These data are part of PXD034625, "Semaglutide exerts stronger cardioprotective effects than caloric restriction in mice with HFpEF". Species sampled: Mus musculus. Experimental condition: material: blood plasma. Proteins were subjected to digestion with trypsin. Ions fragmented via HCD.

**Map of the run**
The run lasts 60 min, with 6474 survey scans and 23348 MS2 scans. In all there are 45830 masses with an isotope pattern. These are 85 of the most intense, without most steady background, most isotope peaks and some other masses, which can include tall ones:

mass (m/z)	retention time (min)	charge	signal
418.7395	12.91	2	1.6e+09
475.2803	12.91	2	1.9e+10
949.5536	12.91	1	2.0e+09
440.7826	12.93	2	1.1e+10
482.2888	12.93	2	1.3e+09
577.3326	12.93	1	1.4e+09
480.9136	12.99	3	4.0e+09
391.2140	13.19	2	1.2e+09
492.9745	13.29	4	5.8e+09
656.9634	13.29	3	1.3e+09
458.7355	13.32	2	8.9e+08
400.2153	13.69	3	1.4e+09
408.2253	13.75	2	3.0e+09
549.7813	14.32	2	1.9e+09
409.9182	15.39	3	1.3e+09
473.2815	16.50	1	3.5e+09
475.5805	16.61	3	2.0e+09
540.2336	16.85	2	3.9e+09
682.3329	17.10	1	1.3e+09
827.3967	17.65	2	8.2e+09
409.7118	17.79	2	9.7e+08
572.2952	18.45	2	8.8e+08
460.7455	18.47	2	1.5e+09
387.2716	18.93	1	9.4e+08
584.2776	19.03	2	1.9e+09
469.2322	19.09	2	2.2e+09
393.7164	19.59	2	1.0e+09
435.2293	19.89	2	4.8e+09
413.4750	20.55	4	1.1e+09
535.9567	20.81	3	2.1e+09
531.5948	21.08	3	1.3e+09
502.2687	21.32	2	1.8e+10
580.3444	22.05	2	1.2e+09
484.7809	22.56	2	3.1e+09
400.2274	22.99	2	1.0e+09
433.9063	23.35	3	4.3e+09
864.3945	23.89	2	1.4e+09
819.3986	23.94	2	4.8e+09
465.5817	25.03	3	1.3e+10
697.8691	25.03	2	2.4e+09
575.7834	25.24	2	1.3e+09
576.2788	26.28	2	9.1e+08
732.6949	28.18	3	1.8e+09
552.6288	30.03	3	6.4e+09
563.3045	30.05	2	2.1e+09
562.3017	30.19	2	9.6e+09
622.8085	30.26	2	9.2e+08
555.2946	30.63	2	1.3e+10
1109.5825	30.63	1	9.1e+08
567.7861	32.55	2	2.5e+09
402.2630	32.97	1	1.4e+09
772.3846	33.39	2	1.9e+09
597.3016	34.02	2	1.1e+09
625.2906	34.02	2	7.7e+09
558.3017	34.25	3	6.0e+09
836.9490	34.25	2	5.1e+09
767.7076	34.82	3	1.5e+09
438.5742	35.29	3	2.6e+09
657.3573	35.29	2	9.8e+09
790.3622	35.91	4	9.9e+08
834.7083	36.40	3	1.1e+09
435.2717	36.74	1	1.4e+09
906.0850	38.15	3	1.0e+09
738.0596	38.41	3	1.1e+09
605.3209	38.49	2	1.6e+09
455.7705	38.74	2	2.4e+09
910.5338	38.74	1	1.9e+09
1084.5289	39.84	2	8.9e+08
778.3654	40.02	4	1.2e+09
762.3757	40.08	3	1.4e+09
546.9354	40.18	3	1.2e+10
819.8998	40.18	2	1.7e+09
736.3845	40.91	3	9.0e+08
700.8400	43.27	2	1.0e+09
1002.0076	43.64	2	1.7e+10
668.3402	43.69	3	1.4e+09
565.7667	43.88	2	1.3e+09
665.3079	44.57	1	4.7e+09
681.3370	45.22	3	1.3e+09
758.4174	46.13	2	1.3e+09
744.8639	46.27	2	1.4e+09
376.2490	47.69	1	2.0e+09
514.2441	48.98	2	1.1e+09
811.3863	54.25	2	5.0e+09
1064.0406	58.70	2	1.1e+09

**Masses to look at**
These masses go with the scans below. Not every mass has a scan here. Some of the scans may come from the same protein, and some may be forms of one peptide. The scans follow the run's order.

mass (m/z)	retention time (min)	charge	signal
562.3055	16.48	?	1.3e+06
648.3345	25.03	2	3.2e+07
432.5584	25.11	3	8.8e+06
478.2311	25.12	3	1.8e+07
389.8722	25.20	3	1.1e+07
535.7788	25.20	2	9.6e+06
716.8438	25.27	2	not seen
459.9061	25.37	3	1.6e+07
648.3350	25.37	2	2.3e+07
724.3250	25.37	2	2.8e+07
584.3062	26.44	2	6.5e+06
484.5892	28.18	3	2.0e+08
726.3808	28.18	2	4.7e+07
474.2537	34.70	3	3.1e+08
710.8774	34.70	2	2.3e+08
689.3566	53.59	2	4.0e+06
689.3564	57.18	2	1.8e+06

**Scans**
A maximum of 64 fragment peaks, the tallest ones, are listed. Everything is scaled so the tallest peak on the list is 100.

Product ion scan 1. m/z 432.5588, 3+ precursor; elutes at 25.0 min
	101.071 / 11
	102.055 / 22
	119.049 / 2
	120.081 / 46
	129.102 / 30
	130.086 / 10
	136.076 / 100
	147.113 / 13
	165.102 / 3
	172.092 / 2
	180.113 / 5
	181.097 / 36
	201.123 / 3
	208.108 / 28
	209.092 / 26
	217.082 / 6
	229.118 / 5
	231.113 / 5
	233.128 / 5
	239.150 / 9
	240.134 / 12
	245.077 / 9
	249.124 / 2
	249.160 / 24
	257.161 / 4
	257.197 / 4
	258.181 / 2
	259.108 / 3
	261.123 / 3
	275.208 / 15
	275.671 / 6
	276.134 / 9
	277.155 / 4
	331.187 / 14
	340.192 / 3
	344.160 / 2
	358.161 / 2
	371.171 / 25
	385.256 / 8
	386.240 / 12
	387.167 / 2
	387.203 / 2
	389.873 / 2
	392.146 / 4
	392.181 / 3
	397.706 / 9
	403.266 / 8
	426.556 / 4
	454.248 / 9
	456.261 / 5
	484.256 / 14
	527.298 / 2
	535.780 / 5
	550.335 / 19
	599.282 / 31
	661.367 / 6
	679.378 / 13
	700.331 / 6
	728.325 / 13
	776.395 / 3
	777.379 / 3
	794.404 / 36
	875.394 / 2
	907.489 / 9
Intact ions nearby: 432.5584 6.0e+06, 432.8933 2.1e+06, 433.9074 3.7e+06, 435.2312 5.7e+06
Fragment matches:
| m/z | ion |
|---|---|
| 101.071 | a1 |
| 102.055 | immonium E |
| 120.081 | immonium F |
| 129.102 | y1-H2O |
| 130.086 | y1-NH3 |
| 136.076 | immonium Y |
| 147.113 | y1 |
| 201.123 | internal-LD-CO |
| 208.108 | b2-H2O |
| 209.092 | b2-NH3 |
| 217.082 | internal-DE-CO |
| 229.118 | internal-LD |
| 233.128 | internal-PY-CO |
| 245.077 | internal-DE |
| 249.160 | internal-YL-CO |
| 257.161 | internal-QK |
| 257.197 | y2-H2O |
| 258.181 | y2-NH3 |
| 261.123 | internal-PY |
| 275.208 | y2 |
| 275.671 | y4++ |
| 276.134 | internal-FQ |
| 277.155 | internal-YL |
| 331.187 | y5-H2O++ |
| 340.192 | y5++ |
| 358.161 | internal-LDE |
| 371.171 | b3-H2O |
| 385.256 | y3-H2O |
| 386.240 | y3-NH3 |
| 389.873 | y9+++ |
| 392.146 | internal-DEF |
| 392.181 | internal-YLD |
| 397.706 | y6++ |
| 403.266 | y3 |
| 426.556 | prec-H2O+++ |
| 454.248 | y7++ |
| 484.256 | b4-H2O |
| 535.780 | y8++ |
| 550.335 | y4 |
| 599.282 | b5-H2O |
| 661.367 | y5-H2O |
| 679.378 | y5 |
| 728.325 | b6-H2O |
| 776.395 | y6-H2O |
| 777.379 | y6-NH3 |
| 794.404 | y6 |
| 875.394 | b7-H2O |
| 907.489 | y7 |
Candidate sequences:
  QPYLDEFQKK | 0.99

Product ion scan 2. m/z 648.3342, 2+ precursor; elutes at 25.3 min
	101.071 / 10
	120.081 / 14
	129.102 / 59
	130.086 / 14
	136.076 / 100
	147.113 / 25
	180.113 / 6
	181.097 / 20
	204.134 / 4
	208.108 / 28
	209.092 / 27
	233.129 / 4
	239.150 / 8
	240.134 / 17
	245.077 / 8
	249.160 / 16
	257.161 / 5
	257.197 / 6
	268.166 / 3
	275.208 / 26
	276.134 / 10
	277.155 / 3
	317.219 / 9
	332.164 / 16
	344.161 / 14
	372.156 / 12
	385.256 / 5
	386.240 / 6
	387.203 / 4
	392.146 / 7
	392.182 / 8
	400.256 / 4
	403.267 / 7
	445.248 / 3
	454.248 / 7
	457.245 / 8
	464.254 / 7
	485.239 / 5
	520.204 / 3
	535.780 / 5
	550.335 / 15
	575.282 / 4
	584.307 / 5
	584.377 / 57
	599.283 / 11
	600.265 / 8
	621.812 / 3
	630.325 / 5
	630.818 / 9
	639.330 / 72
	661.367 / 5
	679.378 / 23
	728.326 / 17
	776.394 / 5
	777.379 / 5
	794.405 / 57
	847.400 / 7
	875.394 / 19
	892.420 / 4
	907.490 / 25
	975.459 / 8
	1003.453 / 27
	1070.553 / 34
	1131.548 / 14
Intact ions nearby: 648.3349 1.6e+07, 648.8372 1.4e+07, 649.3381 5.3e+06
Same neutral mass as scan 1, at another charge and at about the same time. Recurring here: scan 1's y2, y3, y4, y5, y6, y7, y7++ and y8++.
Fragment matches:
| m/z | ion |
|---|---|
| 101.071 | a1 |
| 120.081 | immonium F |
| 129.102 | y1-H2O |
| 130.086 | y1-NH3 |
| 136.076 | immonium Y |
| 147.113 | y1 |
| 208.108 | b2-H2O |
| 209.092 | b2-NH3 |
| 245.077 | internal-DE |
| 249.160 | internal-YL-CO |
| 257.161 | internal-QK |
| 257.197 | y2-H2O |
| 275.208 | y2 |
| 276.134 | internal-FQ |
| 277.155 | internal-YL |
| 372.156 | b3-NH3 |
| 385.256 | y3-H2O |
| 386.240 | y3-NH3 |
| 392.146 | internal-DEF |
| 392.182 | internal-YLD |
| 403.267 | y3 |
| 454.248 | y7++ |
| 485.239 | b4-NH3 |
| 520.204 | internal-DEFQ |
| 535.780 | y8++ |
| 550.335 | y4 |
| 575.282 | b9++ |
| 584.307 | y9++ |
| 599.283 | b5-H2O |
| 600.265 | b5-NH3 |
| 639.330 | prec-H2O++ |
| 661.367 | y5-H2O |
| 679.378 | y5 |
| 728.326 | b6-H2O |
| 776.394 | y6-H2O |
| 777.379 | y6-NH3 |
| 794.405 | y6 |
| 875.394 | b7-H2O |
| 907.490 | y7 |
| 1003.453 | b8-H2O |
| 1070.553 | y8 |
| 1131.548 | b9-H2O |
Candidate sequences:
  QPYLDEFQKK | 0.99

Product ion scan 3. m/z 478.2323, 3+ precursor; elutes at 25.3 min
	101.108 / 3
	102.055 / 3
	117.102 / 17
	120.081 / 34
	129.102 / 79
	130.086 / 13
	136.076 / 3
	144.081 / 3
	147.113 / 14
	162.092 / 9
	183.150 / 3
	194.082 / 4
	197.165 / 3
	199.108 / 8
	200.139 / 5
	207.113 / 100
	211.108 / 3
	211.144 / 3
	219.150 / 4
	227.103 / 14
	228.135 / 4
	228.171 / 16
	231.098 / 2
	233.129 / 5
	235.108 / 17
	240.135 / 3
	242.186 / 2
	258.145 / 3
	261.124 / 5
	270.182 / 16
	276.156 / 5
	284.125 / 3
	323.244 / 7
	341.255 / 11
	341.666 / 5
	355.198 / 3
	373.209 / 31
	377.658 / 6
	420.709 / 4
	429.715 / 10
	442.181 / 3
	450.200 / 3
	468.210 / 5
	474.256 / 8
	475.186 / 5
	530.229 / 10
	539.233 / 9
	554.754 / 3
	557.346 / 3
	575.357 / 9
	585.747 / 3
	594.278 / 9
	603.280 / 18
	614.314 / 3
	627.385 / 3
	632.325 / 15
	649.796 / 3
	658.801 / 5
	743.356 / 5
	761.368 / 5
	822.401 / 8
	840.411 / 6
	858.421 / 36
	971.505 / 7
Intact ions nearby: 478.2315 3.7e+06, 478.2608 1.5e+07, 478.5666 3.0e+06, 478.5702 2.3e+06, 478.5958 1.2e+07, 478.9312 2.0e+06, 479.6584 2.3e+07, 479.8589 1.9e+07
Fragment matches:
| m/z | ion |
|---|---|
| 101.108 | immonium K |
| 102.055 | immonium E |
| 120.081 | immonium F |
| 129.102 | y1-H2O |
| 130.086 | y1-NH3 |
| 136.076 | immonium Y |
| 147.113 | y1 |
| 200.139 | a2 |
| 211.108 | b2-NH3 |
| 228.135 | b2 |
| 554.754 | y8++ |
| 594.278 | y9-H2O++ |
| 603.280 | y9++ |
| 658.801 | y10-NH3++ |
Candidate sequences:
  VQPYLDEFQKK with a calcium ion in place of two protons (+37.947 Da) (unlocalised) | 0.30

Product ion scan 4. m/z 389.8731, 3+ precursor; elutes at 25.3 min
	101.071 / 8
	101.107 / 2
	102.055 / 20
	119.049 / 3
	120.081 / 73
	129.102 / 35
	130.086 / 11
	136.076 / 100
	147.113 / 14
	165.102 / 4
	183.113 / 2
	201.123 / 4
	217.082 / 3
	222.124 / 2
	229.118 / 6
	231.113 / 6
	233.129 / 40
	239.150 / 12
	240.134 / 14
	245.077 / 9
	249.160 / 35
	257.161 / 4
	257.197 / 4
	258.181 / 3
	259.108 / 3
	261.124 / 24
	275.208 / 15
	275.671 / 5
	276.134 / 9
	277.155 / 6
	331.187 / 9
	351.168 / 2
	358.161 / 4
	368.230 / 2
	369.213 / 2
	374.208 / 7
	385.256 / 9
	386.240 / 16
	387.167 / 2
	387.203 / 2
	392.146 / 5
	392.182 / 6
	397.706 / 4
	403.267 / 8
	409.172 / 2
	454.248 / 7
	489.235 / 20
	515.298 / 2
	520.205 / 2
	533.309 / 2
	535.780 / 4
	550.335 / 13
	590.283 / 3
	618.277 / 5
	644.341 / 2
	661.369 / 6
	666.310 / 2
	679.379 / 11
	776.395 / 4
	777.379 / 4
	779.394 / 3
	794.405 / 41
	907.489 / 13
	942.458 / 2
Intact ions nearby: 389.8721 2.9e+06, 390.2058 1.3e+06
Compared with scan 2, this peptide measures about 128.06 Da lighter. Recurring here: that scan's y2, y3, y4, y5, y6, y7, y7++ and y8++.
Fragment matches:
| m/z | ion |
|---|---|
| 101.071 | immonium Q |
| 101.107 | immonium K |
| 102.055 | immonium E |
| 120.081 | immonium F |
| 129.102 | y1-H2O |
| 130.086 | y1-NH3 |
| 136.076 | immonium Y |
| 147.113 | y1 |
| 201.123 | internal-LD-CO |
| 217.082 | internal-DE-CO |
| 229.118 | internal-LD |
| 233.129 | a2 |
| 245.077 | internal-DE |
| 249.160 | internal-YL-CO |
| 257.161 | internal-QK |
| 257.197 | y2-H2O |
| 258.181 | y2-NH3 |
| 261.124 | b2 |
| 275.208 | y2 |
| 275.671 | y4++ |
| 276.134 | internal-FQ |
| 277.155 | internal-YL |
| 331.187 | y5-H2O++ |
| 358.161 | internal-LDE |
| 374.208 | b3 |
| 385.256 | y3-H2O |
| 386.240 | y3-NH3 |
| 392.146 | internal-DEF |
| 392.182 | internal-YLD |
| 397.706 | y6++ |
| 403.267 | y3 |
| 454.248 | y7++ |
| 489.235 | b4 |
| 520.205 | internal-DEFQ |
| 533.309 | y4-NH3 |
| 535.780 | y8++ |
| 550.335 | y4 |
| 590.283 | a5 |
| 618.277 | b5 |
| 661.369 | y5-H2O |
| 679.379 | y5 |
| 776.395 | y6-H2O |
| 777.379 | y6-NH3 |
| 794.405 | y6 |
| 907.489 | y7 |
Candidate sequences:
  PYLDEFQKK | 0.99

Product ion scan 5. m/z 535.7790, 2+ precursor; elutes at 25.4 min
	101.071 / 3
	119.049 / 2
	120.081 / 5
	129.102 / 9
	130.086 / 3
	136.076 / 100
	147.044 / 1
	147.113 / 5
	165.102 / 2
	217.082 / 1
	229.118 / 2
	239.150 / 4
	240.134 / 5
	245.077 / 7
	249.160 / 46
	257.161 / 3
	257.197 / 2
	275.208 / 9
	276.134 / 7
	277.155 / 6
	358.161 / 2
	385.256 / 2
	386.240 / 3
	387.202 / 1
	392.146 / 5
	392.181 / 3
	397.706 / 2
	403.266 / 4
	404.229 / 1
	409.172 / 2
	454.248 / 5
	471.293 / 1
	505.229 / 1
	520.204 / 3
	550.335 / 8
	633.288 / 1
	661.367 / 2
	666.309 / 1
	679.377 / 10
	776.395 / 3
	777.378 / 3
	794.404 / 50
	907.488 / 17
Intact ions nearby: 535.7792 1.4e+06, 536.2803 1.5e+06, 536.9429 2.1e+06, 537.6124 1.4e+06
Relative to scan 4, this peptide measures about 97.05 Da lighter. The two peak together, so the shorter may have broken off the longer in the ion source. Recurring here: scan 4's y2, y3, y4, y5, y6, y6++, y7 and y7++. Moved by the same mass: scan 4's b3 to 277.155 (b2 here), b4 to 392.181 (b3 here).
Fragment matches:
| m/z | ion |
|---|---|
| 101.071 | immonium Q |
| 120.081 | immonium F |
| 129.102 | y1-H2O |
| 130.086 | y1-NH3 |
| 136.076 | immonium Y |
| 147.113 | y1 |
| 217.082 | internal-DE-CO |
| 229.118 | internal-LD |
| 245.077 | internal-DE |
| 249.160 | a2 |
| 257.161 | internal-QK |
| 257.197 | y2-H2O |
| 275.208 | y2 |
| 276.134 | internal-FQ |
| 277.155 | b2 |
| 358.161 | internal-LDE |
| 385.256 | y3-H2O |
| 386.240 | y3-NH3 |
| 392.146 | internal-DEF |
| 392.181 | b3 |
| 397.706 | y6++ |
| 403.266 | y3 |
| 404.229 | internal-FQK |
| 454.248 | y7++ |
| 505.229 | internal-LDEF |
| 520.204 | internal-DEFQ |
| 550.335 | y4 |
| 661.367 | y5-H2O |
| 679.377 | y5 |
| 776.395 | y6-H2O |
| 777.378 | y6-NH3 |
| 794.404 | y6 |
| 907.488 | y7 |
Candidate sequences:
  YLDEFQKK | 0.99

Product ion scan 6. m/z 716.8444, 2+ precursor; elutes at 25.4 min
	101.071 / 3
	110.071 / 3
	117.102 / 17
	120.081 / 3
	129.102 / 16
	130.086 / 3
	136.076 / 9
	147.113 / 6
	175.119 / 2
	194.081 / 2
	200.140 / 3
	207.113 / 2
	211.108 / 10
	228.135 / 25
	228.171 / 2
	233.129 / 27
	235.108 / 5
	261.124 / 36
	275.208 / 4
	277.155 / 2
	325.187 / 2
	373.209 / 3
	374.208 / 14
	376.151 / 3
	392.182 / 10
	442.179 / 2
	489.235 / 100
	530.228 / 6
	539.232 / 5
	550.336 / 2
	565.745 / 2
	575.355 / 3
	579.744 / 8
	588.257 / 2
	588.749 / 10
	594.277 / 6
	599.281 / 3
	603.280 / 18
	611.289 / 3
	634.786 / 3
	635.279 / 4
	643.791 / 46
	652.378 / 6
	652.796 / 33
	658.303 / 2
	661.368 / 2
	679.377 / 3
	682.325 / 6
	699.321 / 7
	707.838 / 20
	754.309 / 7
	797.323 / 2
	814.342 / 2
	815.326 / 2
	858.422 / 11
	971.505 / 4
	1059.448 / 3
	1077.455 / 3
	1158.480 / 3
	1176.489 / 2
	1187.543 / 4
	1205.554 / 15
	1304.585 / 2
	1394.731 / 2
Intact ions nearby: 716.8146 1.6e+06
Relative to scan 1, this peptide measures about 137.02 Da heavier. The peaks in common include that scan's y1, y2, y4 and y5.
Fragment matches:
| m/z | ion |
|---|---|
| 101.071 | immonium Q |
| 120.081 | immonium F |
| 129.102 | y1-H2O |
| 130.086 | y1-NH3 |
| 136.076 | immonium Y |
| 147.113 | y1 |
| 200.140 | a2 |
| 211.108 | b2-NH3 |
| 228.135 | b2 |
| 275.208 | y2 |
| 325.187 | b3 |
| 374.208 | internal-PYL |
| 550.336 | y4 |
| 594.277 | y9-H2O++ |
| 603.280 | y9++ |
| 634.786 | b10-H2O++ |
| 635.279 | b10-NH3++ |
| 643.791 | b10++ |
| 658.303 | y10-H2O++ |
| 661.368 | y5-H2O |
| 679.377 | y5 |
| 707.838 | prec-H2O++ |
| 754.309 | b6 |
| 814.342 | y6-H2O |
| 815.326 | y6-NH3 |
| 1158.480 | b9 |
| 1187.543 | y9-H2O |
| 1205.554 | y9 |
Candidate sequences:
  VQPYLDEFQKK, carrying a calcium ion in place of two protons (+37.947 Da) at an undetermined site | 0.90

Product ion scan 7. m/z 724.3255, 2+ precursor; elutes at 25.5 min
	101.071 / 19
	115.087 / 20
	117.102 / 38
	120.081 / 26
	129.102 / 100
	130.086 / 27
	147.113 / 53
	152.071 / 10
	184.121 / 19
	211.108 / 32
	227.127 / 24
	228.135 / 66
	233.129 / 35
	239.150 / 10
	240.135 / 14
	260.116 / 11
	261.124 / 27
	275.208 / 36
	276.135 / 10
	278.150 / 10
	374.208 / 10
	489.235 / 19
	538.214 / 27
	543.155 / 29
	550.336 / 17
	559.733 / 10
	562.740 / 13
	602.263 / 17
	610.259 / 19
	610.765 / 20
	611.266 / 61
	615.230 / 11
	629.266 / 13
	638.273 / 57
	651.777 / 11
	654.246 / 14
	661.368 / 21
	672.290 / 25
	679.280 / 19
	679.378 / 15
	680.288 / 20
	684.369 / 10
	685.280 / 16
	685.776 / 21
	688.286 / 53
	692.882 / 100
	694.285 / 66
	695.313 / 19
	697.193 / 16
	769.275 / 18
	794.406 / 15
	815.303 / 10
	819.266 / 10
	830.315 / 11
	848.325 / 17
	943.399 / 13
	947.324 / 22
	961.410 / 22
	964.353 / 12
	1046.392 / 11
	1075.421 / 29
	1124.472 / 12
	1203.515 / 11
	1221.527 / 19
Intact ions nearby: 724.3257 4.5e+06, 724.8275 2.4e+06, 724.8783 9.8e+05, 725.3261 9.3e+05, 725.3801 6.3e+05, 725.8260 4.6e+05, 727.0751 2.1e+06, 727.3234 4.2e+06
Fragment matches: no ion series assigned
Candidate sequences: unassigned

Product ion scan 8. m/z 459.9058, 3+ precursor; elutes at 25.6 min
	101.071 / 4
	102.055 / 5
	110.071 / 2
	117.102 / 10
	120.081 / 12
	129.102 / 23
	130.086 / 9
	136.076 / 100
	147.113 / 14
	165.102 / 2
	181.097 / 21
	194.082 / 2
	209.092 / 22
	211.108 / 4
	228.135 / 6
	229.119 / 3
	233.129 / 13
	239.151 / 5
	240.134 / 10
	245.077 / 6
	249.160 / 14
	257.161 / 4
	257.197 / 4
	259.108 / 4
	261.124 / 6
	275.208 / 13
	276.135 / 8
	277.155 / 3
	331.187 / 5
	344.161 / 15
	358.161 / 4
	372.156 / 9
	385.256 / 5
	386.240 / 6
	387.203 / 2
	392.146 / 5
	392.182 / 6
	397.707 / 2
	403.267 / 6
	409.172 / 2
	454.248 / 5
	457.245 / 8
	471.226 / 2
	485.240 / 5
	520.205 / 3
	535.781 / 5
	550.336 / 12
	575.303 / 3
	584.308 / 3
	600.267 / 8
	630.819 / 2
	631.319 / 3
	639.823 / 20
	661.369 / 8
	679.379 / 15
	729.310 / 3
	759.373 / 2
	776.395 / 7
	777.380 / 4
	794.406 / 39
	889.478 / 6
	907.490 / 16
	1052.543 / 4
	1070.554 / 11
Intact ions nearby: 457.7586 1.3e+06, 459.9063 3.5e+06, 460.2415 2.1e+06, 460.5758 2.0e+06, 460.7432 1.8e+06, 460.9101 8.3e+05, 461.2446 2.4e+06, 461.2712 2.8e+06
Relative to scan 6, this peptide measures about 54.98 Da lighter. Recurring here: scan 6's y1, y2, y4 and y5.
Fragment matches:
| m/z | ion |
|---|---|
| 101.071 | immonium Q |
| 102.055 | immonium E |
| 120.081 | immonium F |
| 129.102 | y1-H2O |
| 130.086 | y1-NH3 |
| 136.076 | immonium Y |
| 147.113 | y1 |
| 181.097 | internal-Q(-17.03)P-CO |
| 194.082 | b2-NH3 |
| 209.092 | internal-Q(-17.03)P |
| 211.108 | b2 |
| 229.119 | internal-LD |
| 233.129 | internal-PY-CO |
| 245.077 | internal-DE |
| 249.160 | internal-YL-CO |
| 257.161 | internal-QK |
| 257.197 | y2-H2O |
| 261.124 | internal-PY |
| 275.208 | y2 |
| 276.135 | internal-FQ |
| 277.155 | internal-YL |
| 331.187 | y5-H2O++ |
| 358.161 | internal-LDE |
| 372.156 | internal-Q(-17.03)PY |
| 385.256 | y3-H2O |
| 386.240 | y3-NH3 |
| 392.146 | internal-DEF |
| 392.182 | internal-YLD |
| 397.707 | y6++ |
| 403.267 | y3 |
| 454.248 | y7++ |
| 471.226 | b4 |
| 485.240 | internal-Q(-17.03)PYL |
| 520.205 | internal-DEFQ |
| 535.781 | y8++ |
| 550.336 | y4 |
| 575.303 | y9-H2O++ |
| 584.308 | b5 |
| 630.819 | y10-H2O++ |
| 631.319 | y10-H2O++ 13C |
| 639.823 | y10++ |
| 661.369 | y5-H2O |
| 679.379 | y5 |
| 776.395 | y6-H2O |
| 777.380 | y6-NH3 |
| 794.406 | y6 |
| 889.478 | y7-H2O |
| 907.490 | y7 |
| 1052.543 | y8-H2O |
| 1070.554 | y8 |
Candidate sequences:
  VQ(-17.03)PYLDEFQKK | 0.70

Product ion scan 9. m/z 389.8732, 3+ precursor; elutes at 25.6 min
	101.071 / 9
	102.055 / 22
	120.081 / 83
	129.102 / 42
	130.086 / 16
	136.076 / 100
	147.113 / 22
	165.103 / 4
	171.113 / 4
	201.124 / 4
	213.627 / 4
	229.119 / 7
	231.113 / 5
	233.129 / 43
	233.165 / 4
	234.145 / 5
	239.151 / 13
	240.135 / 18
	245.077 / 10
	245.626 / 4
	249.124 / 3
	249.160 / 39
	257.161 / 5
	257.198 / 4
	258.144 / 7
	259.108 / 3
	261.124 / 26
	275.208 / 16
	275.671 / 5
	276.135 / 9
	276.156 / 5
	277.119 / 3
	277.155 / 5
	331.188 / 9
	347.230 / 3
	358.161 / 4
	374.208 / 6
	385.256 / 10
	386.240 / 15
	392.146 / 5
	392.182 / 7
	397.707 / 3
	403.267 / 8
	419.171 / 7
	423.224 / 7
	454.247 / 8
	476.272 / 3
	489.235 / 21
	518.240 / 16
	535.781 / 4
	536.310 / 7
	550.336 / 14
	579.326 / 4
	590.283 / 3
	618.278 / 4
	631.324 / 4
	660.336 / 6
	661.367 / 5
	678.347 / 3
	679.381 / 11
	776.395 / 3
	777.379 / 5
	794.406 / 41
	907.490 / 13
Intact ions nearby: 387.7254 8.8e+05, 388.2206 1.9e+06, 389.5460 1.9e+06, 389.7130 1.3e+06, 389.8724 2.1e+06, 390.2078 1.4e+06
The same precursor as scan 4 and at about the same time. The peaks in common include scan 4's y4, y4++, y5, y6, y6++, y7, y7++ and y8++.
Fragment matches:
| m/z | ion |
|---|---|
| 101.071 | immonium Q |
| 102.055 | immonium E |
| 120.081 | immonium F |
| 129.102 | y1-H2O |
| 130.086 | y1-NH3 |
| 136.076 | immonium Y |
| 147.113 | y1 |
| 201.124 | internal-LD-CO |
| 229.119 | internal-LD |
| 233.129 | a2 |
| 245.077 | internal-DE |
| 249.124 | internal-EF-CO |
| 249.160 | internal-YL-CO |
| 257.161 | internal-QK |
| 257.198 | y2-H2O |
| 259.108 | internal-EF-H2O |
| 261.124 | b2 |
| 275.208 | y2 |
| 275.671 | y4++ |
| 276.135 | internal-FQ |
| 277.119 | internal-EF |
| 277.155 | internal-YL |
| 331.188 | y5-H2O++ |
| 358.161 | internal-LDE |
| 374.208 | b3 |
| 385.256 | y3-H2O |
| 386.240 | y3-NH3 |
| 392.146 | internal-DEF |
| 392.182 | internal-YLD |
| 397.707 | y6++ |
| 403.267 | y3 |
| 454.247 | y7++ |
| 489.235 | b4 |
| 535.781 | y8++ |
| 550.336 | y4 |
| 590.283 | a5 |
| 618.278 | b5 |
| 661.367 | y5-H2O |
| 679.381 | y5 |
| 776.395 | y6-H2O |
| 777.379 | y6-NH3 |
| 794.406 | y6 |
| 907.490 | y7 |
Candidate sequences:
  PYLDEFQKK | 0.99

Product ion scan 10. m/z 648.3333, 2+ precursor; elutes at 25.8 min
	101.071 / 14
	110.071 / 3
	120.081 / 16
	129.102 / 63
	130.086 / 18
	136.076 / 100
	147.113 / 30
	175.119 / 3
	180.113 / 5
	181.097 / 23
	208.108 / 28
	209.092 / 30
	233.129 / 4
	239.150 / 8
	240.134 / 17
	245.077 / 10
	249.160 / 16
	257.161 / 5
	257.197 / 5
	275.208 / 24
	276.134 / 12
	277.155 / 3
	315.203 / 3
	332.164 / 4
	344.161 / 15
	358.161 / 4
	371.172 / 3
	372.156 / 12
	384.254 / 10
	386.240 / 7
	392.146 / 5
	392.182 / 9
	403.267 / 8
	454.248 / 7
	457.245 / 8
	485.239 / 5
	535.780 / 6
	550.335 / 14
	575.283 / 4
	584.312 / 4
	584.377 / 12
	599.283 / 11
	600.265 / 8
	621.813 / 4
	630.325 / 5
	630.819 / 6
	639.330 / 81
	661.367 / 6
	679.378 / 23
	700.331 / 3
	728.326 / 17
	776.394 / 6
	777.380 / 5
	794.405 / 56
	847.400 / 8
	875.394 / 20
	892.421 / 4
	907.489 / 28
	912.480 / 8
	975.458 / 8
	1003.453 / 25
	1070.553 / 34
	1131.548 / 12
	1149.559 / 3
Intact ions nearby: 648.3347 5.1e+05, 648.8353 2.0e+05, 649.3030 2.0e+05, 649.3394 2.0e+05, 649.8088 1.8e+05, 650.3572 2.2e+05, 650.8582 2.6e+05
Same precursor as scan 2. Recurring here: that scan's y4, y5, y6, y7, y7++, y8, y8++ and y9++.
Fragment matches:
| m/z | ion |
|---|---|
| 101.071 | a1 |
| 120.081 | immonium F |
| 129.102 | y1-H2O |
| 130.086 | y1-NH3 |
| 136.076 | immonium Y |
| 147.113 | y1 |
| 208.108 | b2-H2O |
| 209.092 | b2-NH3 |
| 245.077 | internal-DE |
| 249.160 | internal-YL-CO |
| 257.161 | internal-QK |
| 257.197 | y2-H2O |
| 275.208 | y2 |
| 276.134 | internal-FQ |
| 277.155 | internal-YL |
| 358.161 | internal-LDE |
| 371.172 | b3-H2O |
| 372.156 | b3-NH3 |
| 386.240 | y3-NH3 |
| 392.146 | internal-DEF |
| 392.182 | internal-YLD |
| 403.267 | y3 |
| 454.248 | y7++ |
| 485.239 | b4-NH3 |
| 535.780 | y8++ |
| 550.335 | y4 |
| 575.283 | b9++ |
| 584.312 | y9++ |
| 599.283 | b5-H2O |
| 600.265 | b5-NH3 |
| 639.330 | prec-H2O++ |
| 661.367 | y5-H2O |
| 679.378 | y5 |
| 728.326 | b6-H2O |
| 776.394 | y6-H2O |
| 777.380 | y6-NH3 |
| 794.405 | y6 |
| 875.394 | b7-H2O |
| 907.489 | y7 |
| 1003.453 | b8-H2O |
| 1070.553 | y8 |
| 1131.548 | b9-H2O |
| 1149.559 | b9 |
Candidate sequences:
  QPYLDEFQKK | 0.99

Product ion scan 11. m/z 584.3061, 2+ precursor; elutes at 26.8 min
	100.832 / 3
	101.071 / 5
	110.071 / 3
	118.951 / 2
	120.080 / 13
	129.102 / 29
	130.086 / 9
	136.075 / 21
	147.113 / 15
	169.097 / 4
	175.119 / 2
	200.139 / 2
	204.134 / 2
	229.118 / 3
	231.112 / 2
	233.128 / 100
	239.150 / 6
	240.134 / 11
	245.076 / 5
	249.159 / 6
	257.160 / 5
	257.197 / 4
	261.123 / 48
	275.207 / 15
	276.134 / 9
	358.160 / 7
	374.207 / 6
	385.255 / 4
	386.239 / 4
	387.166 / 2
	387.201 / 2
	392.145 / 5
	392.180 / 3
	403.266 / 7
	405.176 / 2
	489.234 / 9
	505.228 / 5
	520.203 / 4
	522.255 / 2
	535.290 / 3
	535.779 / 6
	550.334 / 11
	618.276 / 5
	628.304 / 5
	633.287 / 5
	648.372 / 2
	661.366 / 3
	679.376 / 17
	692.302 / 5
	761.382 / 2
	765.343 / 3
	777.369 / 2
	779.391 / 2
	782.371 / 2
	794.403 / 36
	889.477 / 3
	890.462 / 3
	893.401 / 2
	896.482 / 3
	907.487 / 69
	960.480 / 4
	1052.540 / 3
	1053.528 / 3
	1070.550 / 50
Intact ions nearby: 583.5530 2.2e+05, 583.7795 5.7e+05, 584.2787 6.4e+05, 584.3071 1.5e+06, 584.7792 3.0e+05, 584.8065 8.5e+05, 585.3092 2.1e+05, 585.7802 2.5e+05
The same neutral mass as scan 9, in a different charge state. Recurring here: that scan's y1, y2, y3, y4, y5, y6, y7 and y8++.
Fragment matches:
| m/z | ion |
|---|---|
| 101.071 | immonium Q |
| 120.080 | immonium F |
| 129.102 | y1-H2O |
| 130.086 | y1-NH3 |
| 136.075 | immonium Y |
| 147.113 | y1 |
| 229.118 | internal-LD |
| 233.128 | a2 |
| 245.076 | internal-DE |
| 257.160 | internal-QK |
| 257.197 | y2-H2O |
| 261.123 | b2 |
| 275.207 | y2 |
| 276.134 | internal-FQ |
| 358.160 | internal-LDE |
| 374.207 | b3 |
| 385.255 | y3-H2O |
| 386.239 | y3-NH3 |
| 387.166 | internal-EFQ-H2O |
| 392.145 | internal-DEF |
| 392.180 | internal-YLD |
| 403.266 | y3 |
| 405.176 | internal-EFQ |
| 489.234 | b4 |
| 505.228 | internal-LDEF |
| 520.203 | internal-DEFQ |
| 535.779 | y8++ |
| 550.334 | y4 |
| 618.276 | b5 |
| 661.366 | y5-H2O |
| 679.376 | y5 |
| 765.343 | b6 |
| 777.369 | y6-NH3 |
| 794.403 | y6 |
| 889.477 | y7-H2O |
| 890.462 | y7-NH3 |
| 893.401 | b7 |
| 907.487 | y7 |
| 1052.540 | y8-H2O |
| 1053.528 | y8-NH3 |
| 1070.550 | y8 |
Candidate sequences:
  PYLDEFQKK | 0.99

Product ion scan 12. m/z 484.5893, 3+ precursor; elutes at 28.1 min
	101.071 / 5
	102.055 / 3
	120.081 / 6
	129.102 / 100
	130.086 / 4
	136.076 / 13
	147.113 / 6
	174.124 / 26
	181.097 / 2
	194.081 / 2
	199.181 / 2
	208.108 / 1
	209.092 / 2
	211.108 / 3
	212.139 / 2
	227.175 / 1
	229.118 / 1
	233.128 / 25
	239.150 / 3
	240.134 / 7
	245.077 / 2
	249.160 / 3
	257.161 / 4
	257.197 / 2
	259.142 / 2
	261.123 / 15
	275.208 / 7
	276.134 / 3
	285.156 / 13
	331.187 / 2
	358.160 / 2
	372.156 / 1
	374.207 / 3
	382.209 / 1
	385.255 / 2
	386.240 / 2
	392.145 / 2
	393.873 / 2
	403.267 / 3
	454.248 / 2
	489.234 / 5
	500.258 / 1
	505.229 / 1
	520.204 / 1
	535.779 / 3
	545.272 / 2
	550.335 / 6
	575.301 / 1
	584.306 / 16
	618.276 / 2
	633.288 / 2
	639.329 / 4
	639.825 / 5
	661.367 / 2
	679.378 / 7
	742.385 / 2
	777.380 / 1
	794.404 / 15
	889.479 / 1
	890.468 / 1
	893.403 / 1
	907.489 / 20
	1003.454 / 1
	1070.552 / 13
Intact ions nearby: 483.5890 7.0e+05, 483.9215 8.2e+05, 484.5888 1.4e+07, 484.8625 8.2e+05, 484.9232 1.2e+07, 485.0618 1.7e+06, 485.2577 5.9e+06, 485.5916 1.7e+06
Compared with scan 6, the neutral mass is about 19.07 Da heavier. Shared peaks include that scan's y1, y2, y4 and y5.
Fragment matches:
| m/z | ion |
|---|---|
| 101.071 | immonium Q |
| 102.055 | immonium E |
| 120.081 | immonium F |
| 129.102 | a1 |
| 130.086 | y1-NH3 |
| 136.076 | immonium Y |
| 147.113 | y1 |
| 229.118 | internal-LD |
| 233.128 | internal-PY-CO |
| 245.077 | internal-DE |
| 257.161 | a2 |
| 257.197 | y2-H2O |
| 261.123 | internal-PY |
| 275.208 | y2 |
| 276.134 | internal-FQ |
| 285.156 | b2 |
| 331.187 | y5-H2O++ |
| 358.160 | internal-LDE |
| 374.207 | internal-PYL |
| 382.209 | b3 |
| 385.255 | y3-H2O |
| 386.240 | y3-NH3 |
| 392.145 | internal-DEF |
| 403.267 | y3 |
| 454.248 | y7++ |
| 489.234 | internal-PYLD |
| 505.229 | internal-LDEF |
| 520.204 | internal-DEFQ |
| 535.779 | y8++ |
| 545.272 | b4 |
| 550.335 | y4 |
| 575.301 | y9-H2O++ |
| 584.306 | y9++ |
| 618.276 | internal-PYLDE |
| 639.329 | y10-H2O++ |
| 639.825 | y10-NH3++ |
| 661.367 | y5-H2O |
| 679.378 | y5 |
| 777.380 | y6-NH3 |
| 794.404 | y6 |
| 889.479 | y7-H2O |
| 890.468 | y7-NH3 |
| 907.489 | y7 |
| 1070.552 | y8 |
Candidate sequences:
  (+57.02)-VQPYLDEFQKK | 0.75

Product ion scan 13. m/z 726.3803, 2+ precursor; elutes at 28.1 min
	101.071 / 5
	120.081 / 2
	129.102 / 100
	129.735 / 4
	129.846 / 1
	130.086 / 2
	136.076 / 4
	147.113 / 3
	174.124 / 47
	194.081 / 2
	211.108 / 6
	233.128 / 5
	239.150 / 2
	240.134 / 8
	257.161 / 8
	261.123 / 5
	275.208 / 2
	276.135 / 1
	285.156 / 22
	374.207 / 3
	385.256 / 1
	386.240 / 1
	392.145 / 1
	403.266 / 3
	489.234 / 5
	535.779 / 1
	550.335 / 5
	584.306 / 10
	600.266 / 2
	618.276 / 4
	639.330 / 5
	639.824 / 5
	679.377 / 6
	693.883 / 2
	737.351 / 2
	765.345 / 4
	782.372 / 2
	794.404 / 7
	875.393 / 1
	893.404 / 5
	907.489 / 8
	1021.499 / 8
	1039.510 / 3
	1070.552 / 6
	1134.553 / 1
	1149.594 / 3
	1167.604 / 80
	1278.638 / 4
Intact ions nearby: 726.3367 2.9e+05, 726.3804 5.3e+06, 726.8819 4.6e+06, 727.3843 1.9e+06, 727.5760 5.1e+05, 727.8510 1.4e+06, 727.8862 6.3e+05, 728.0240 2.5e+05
Relative to scan 6, the neutral mass is about 19.07 Da heavier. The peaks in common include scan 6's y1, y2, y4 and y5.
Fragment matches:
| m/z | ion |
|---|---|
| 101.071 | immonium Q |
| 120.081 | immonium F |
| 129.102 | a1 |
| 130.086 | y1-NH3 |
| 136.076 | immonium Y |
| 147.113 | y1 |
| 233.128 | internal-PY-CO |
| 257.161 | a2 |
| 261.123 | internal-PY |
| 275.208 | y2 |
| 276.135 | internal-FQ |
| 285.156 | b2 |
| 374.207 | internal-PYL |
| 385.256 | y3-H2O |
| 386.240 | y3-NH3 |
| 392.145 | internal-DEF |
| 403.266 | y3 |
| 489.234 | internal-PYLD |
| 535.779 | y8++ |
| 550.335 | y4 |
| 584.306 | y9++ |
| 618.276 | internal-PYLDE |
| 639.330 | y10-H2O++ |
| 639.824 | y10-NH3++ |
| 679.377 | y5 |
| 765.345 | internal-PYLDEF |
| 794.404 | y6 |
| 907.489 | y7 |
| 1070.552 | y8 |
| 1149.594 | y9-H2O |
| 1167.604 | y9 |
| 1278.638 | y10-NH3 |
Candidate sequences:
  (+57.02)-VQPYLDEFQKK | 0.75

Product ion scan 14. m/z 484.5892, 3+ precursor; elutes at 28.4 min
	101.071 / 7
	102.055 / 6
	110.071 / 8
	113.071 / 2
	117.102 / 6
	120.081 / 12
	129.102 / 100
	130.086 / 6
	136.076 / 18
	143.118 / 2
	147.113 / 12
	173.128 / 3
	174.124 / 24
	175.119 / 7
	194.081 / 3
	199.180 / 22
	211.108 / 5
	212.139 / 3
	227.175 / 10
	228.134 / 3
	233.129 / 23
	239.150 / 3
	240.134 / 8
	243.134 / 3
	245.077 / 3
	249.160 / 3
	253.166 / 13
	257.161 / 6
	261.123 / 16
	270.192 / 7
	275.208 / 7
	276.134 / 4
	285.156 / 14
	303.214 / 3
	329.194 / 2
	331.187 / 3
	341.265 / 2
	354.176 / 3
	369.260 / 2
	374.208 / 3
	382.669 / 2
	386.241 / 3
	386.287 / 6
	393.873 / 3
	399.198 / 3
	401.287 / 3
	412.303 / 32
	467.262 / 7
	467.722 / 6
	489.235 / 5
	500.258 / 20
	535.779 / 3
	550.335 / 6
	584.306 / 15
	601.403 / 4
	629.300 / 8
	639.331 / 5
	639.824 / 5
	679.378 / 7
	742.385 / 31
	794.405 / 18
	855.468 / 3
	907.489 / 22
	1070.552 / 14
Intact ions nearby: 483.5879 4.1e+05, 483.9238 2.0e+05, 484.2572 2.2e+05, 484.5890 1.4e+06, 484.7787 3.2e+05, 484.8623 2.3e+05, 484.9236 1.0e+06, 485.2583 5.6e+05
Relative to scan 6, the neutral mass is about 19.07 Da heavier. Shared peaks include that scan's y1, y2, y4 and y5.
Fragment matches:
| m/z | ion |
|---|---|
| 101.071 | immonium Q |
| 102.055 | immonium E |
| 120.081 | immonium F |
| 129.102 | a1 |
| 130.086 | y1-NH3 |
| 136.076 | immonium Y |
| 147.113 | y1 |
| 233.129 | internal-PY-CO |
| 245.077 | internal-DE |
| 257.161 | a2 |
| 261.123 | internal-PY |
| 275.208 | y2 |
| 276.134 | internal-FQ |
| 285.156 | b2 |
| 331.187 | y5-H2O++ |
| 374.208 | internal-PYL |
| 386.241 | y3-NH3 |
| 489.235 | internal-PYLD |
| 535.779 | y8++ |
| 550.335 | y4 |
| 584.306 | y9++ |
| 639.331 | y10-H2O++ |
| 639.824 | y10-NH3++ |
| 679.378 | y5 |
| 794.405 | y6 |
| 907.489 | y7 |
| 1070.552 | y8 |
Candidate sequences:
  (+57.02)-VQPYLDEFQKK | 0.70

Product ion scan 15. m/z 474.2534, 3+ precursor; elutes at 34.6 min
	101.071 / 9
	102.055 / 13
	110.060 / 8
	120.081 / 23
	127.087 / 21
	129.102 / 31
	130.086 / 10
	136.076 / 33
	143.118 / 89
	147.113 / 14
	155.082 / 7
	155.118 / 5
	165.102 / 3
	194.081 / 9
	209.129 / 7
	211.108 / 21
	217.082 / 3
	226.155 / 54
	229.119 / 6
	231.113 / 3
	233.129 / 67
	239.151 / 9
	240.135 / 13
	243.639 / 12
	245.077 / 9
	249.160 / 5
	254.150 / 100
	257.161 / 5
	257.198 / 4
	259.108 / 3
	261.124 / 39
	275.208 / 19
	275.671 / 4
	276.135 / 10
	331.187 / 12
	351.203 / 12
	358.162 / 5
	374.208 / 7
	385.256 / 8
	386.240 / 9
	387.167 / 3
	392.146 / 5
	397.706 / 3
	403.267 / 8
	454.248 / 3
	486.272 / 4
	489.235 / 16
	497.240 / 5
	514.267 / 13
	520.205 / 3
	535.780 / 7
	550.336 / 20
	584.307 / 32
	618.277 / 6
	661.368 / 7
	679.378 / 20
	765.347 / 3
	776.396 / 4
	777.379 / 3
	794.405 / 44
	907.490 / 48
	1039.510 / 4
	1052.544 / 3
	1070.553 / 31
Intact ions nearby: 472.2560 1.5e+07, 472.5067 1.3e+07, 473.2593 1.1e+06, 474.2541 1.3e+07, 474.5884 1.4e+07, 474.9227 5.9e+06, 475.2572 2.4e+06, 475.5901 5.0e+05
Against scan 6, this peptide measures about 11.94 Da lighter. Recurring here: that scan's y1, y2, y4 and y5.
Fragment matches:
| m/z | ion |
|---|---|
| 101.071 | immonium Q |
| 102.055 | immonium E |
| 120.081 | immonium F |
| 129.102 | y1-H2O |
| 130.086 | y1-NH3 |
| 136.076 | immonium Y |
| 147.113 | y1 |
| 217.082 | internal-DE-CO |
| 226.155 | a2 |
| 229.119 | internal-LD |
| 233.129 | internal-PY-CO |
| 245.077 | internal-DE |
| 254.150 | b2 |
| 257.161 | internal-QK |
| 257.198 | y2-H2O |
| 261.124 | internal-PY |
| 275.208 | y2 |
| 275.671 | y4++ |
| 276.135 | internal-FQ |
| 331.187 | y5-H2O++ |
| 351.203 | b3 |
| 358.162 | internal-LDE |
| 374.208 | internal-PYL |
| 385.256 | y3-H2O |
| 386.240 | y3-NH3 |
| 392.146 | internal-DEF |
| 397.706 | y6++ |
| 403.267 | y3 |
| 454.248 | y7++ |
| 486.272 | a4 |
| 489.235 | internal-PYLD |
| 497.240 | b4-NH3 |
| 514.267 | b4 |
| 520.205 | internal-DEFQ |
| 535.780 | y8++ |
| 550.336 | y4 |
| 584.307 | y9++ |
| 618.277 | internal-PYLDE |
| 661.368 | y5-H2O |
| 679.378 | y5 |
| 765.347 | internal-PYLDEF |
| 776.396 | y6-H2O |
| 777.379 | y6-NH3 |
| 794.405 | y6 |
| 907.490 | y7 |
| 1052.544 | y8-H2O |
| 1070.553 | y8 |
Candidate sequences:
  (+26.02)-VQPYLDEFQKK | 0.90

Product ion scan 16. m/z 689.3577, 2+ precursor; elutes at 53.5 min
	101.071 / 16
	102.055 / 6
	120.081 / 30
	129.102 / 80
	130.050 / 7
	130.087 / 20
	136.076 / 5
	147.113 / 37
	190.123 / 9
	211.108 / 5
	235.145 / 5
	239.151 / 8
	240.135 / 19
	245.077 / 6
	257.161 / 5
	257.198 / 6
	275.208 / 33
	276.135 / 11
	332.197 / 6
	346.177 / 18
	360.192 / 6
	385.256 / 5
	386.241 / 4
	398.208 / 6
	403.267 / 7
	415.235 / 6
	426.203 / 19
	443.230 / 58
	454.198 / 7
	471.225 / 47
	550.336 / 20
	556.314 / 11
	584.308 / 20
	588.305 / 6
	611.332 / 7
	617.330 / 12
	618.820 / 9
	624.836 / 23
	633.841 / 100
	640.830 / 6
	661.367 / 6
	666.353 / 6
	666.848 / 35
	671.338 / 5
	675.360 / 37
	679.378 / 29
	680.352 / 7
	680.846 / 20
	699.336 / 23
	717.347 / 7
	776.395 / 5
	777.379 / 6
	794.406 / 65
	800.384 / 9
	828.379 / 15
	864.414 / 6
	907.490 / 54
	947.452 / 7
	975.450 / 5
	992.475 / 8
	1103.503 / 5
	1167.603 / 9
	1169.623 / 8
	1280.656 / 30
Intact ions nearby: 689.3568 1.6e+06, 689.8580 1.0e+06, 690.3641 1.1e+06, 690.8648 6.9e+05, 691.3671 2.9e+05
Compared with scan 15, the neutral mass is about 43.04 Da lighter. Shared peaks include scan 15's y1, y2, y3, y4, y5, y6 and y7. Shifted by that mass: scan 15's b2 to 211.108, b4 to 471.225.
Fragment matches:
| m/z | ion |
|---|---|
| 101.071 | immonium Q |
| 102.055 | immonium E |
| 120.081 | immonium F |
| 129.102 | y1-H2O |
| 130.087 | y1-NH3 |
| 136.076 | immonium Y |
| 147.113 | y1 |
| 211.108 | b2 |
| 245.077 | internal-DE |
| 257.161 | internal-QK |
| 257.198 | y2-H2O |
| 275.208 | y2 |
| 276.135 | internal-FQ |
| 385.256 | y3-H2O |
| 386.241 | y3-NH3 |
| 403.267 | y3 |
| 443.230 | a4 |
| 454.198 | b4-NH3 |
| 471.225 | b4 |
| 550.336 | y4 |
| 556.314 | a5 |
| 584.308 | b5 |
| 661.367 | y5-H2O |
| 671.338 | a6 |
| 679.378 | y5 |
| 680.352 | prec-H2O++ |
| 680.846 | prec-NH3++ |
| 699.336 | b6 |
| 776.395 | y6-H2O |
| 777.379 | y6-NH3 |
| 794.406 | y6 |
| 800.384 | a7 |
| 828.379 | b7 |
| 907.490 | y7 |
| 947.452 | a8 |
| 975.450 | b8 |
| 1103.503 | b9 |
| 1167.603 | y9 |
Candidate sequences:
  VQ(-17.03)PYLDEFQKK | 0.70

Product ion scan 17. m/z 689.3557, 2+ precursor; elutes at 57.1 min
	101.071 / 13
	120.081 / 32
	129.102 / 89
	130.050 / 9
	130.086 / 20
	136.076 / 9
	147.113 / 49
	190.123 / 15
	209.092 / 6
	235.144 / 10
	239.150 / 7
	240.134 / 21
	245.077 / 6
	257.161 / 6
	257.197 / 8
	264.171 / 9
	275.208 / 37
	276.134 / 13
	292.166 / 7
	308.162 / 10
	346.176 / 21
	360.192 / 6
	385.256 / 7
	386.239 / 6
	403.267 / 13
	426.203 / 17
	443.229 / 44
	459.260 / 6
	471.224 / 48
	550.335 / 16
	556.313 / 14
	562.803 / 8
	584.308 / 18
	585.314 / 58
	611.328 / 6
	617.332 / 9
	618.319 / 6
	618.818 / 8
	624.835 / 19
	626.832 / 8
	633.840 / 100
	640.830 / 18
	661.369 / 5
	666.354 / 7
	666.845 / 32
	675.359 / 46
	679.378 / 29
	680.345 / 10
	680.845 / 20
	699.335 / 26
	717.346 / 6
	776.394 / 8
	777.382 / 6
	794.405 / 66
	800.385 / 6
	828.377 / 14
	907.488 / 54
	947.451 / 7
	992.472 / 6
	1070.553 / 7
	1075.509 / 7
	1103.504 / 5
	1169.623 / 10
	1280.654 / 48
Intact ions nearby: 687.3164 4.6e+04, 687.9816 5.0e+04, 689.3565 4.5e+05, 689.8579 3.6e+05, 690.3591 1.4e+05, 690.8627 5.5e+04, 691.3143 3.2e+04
Against scan 15, this peptide measures about 43.04 Da lighter. The peaks in common include that scan's y1, y2, y3, y4, y5, y6, y7 and y8. Moved by the same mass: that scan's b3 to 308.162, b4 to 471.224.
Fragment matches:
| m/z | ion |
|---|---|
| 101.071 | immonium Q |
| 120.081 | immonium F |
| 129.102 | y1-H2O |
| 130.086 | y1-NH3 |
| 136.076 | immonium Y |
| 147.113 | y1 |
| 209.092 | internal-Q(-17.03)P |
| 245.077 | internal-DE |
| 257.161 | internal-QK |
| 257.197 | y2-H2O |
| 275.208 | y2 |
| 276.134 | internal-FQ |
| 308.162 | b3 |
| 385.256 | y3-H2O |
| 386.239 | y3-NH3 |
| 403.267 | y3 |
| 443.229 | a4 |
| 471.224 | b4 |
| 550.335 | y4 |
| 556.313 | a5 |
| 584.308 | b5 |
| 661.369 | y5-H2O |
| 679.378 | y5 |
| 680.345 | prec-H2O++ |
| 680.845 | prec-NH3++ |
| 699.335 | b6 |
| 776.394 | y6-H2O |
| 777.382 | y6-NH3 |
| 794.405 | y6 |
| 800.385 | a7 |
| 828.377 | b7 |
| 907.488 | y7 |
| 1070.553 | y8 |
| 1075.509 | a9 |
| 1103.504 | b9 |
Candidate sequences:
  VQ(-17.03)PYLDEFQKK | 0.70

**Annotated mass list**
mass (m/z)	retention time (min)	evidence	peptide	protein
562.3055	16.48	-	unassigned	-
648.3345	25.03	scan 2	QPYLDEFQKK	Apoa1
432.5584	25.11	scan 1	QPYLDEFQKK	Apoa1
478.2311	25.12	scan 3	VQPYLDEFQKK and a calcium ion in place of two protons (+37.947 Da), position not fixed by the fragments (only a guess)	Apoa1, if the peptide is right
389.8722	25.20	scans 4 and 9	PYLDEFQKK	Apoa1
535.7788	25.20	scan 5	YLDEFQKK	Apoa1
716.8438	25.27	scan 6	VQPYLDEFQKK, carrying a calcium ion in place of two protons (+37.947 Da) at an undetermined site	Apoa1
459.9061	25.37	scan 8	VQ(-17.03)PYLDEFQKK (uncertain)	Apoa1, if the peptide is right
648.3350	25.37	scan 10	QPYLDEFQKK	Apoa1
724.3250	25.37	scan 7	unassigned	-
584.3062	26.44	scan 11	PYLDEFQKK	Apoa1
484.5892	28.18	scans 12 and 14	(+57.02)-VQPYLDEFQKK (uncertain)	Apoa1, if the peptide is right
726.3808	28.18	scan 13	(+57.02)-VQPYLDEFQKK (uncertain)	Apoa1, if the peptide is right
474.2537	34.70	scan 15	(+26.02)-VQPYLDEFQKK	Apoa1
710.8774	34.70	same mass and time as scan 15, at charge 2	(+26.02)-VQPYLDEFQKK	Apoa1
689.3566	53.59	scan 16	VQ(-17.03)PYLDEFQKK (uncertain)	Apoa1, if the peptide is right
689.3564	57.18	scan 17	VQ(-17.03)PYLDEFQKK (uncertain)	Apoa1, if the peptide is right

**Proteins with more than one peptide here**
- Scans 1, 2, 4, 5, 6, 9, 10, 11 and 15: 4 peptides of Apolipoprotein A-I (Apoa1, Q00623). These scans cover residues 120-130 of its 264 residues. Scans 3, 8, 12, 13, 14, 16 and 17 may belong here too.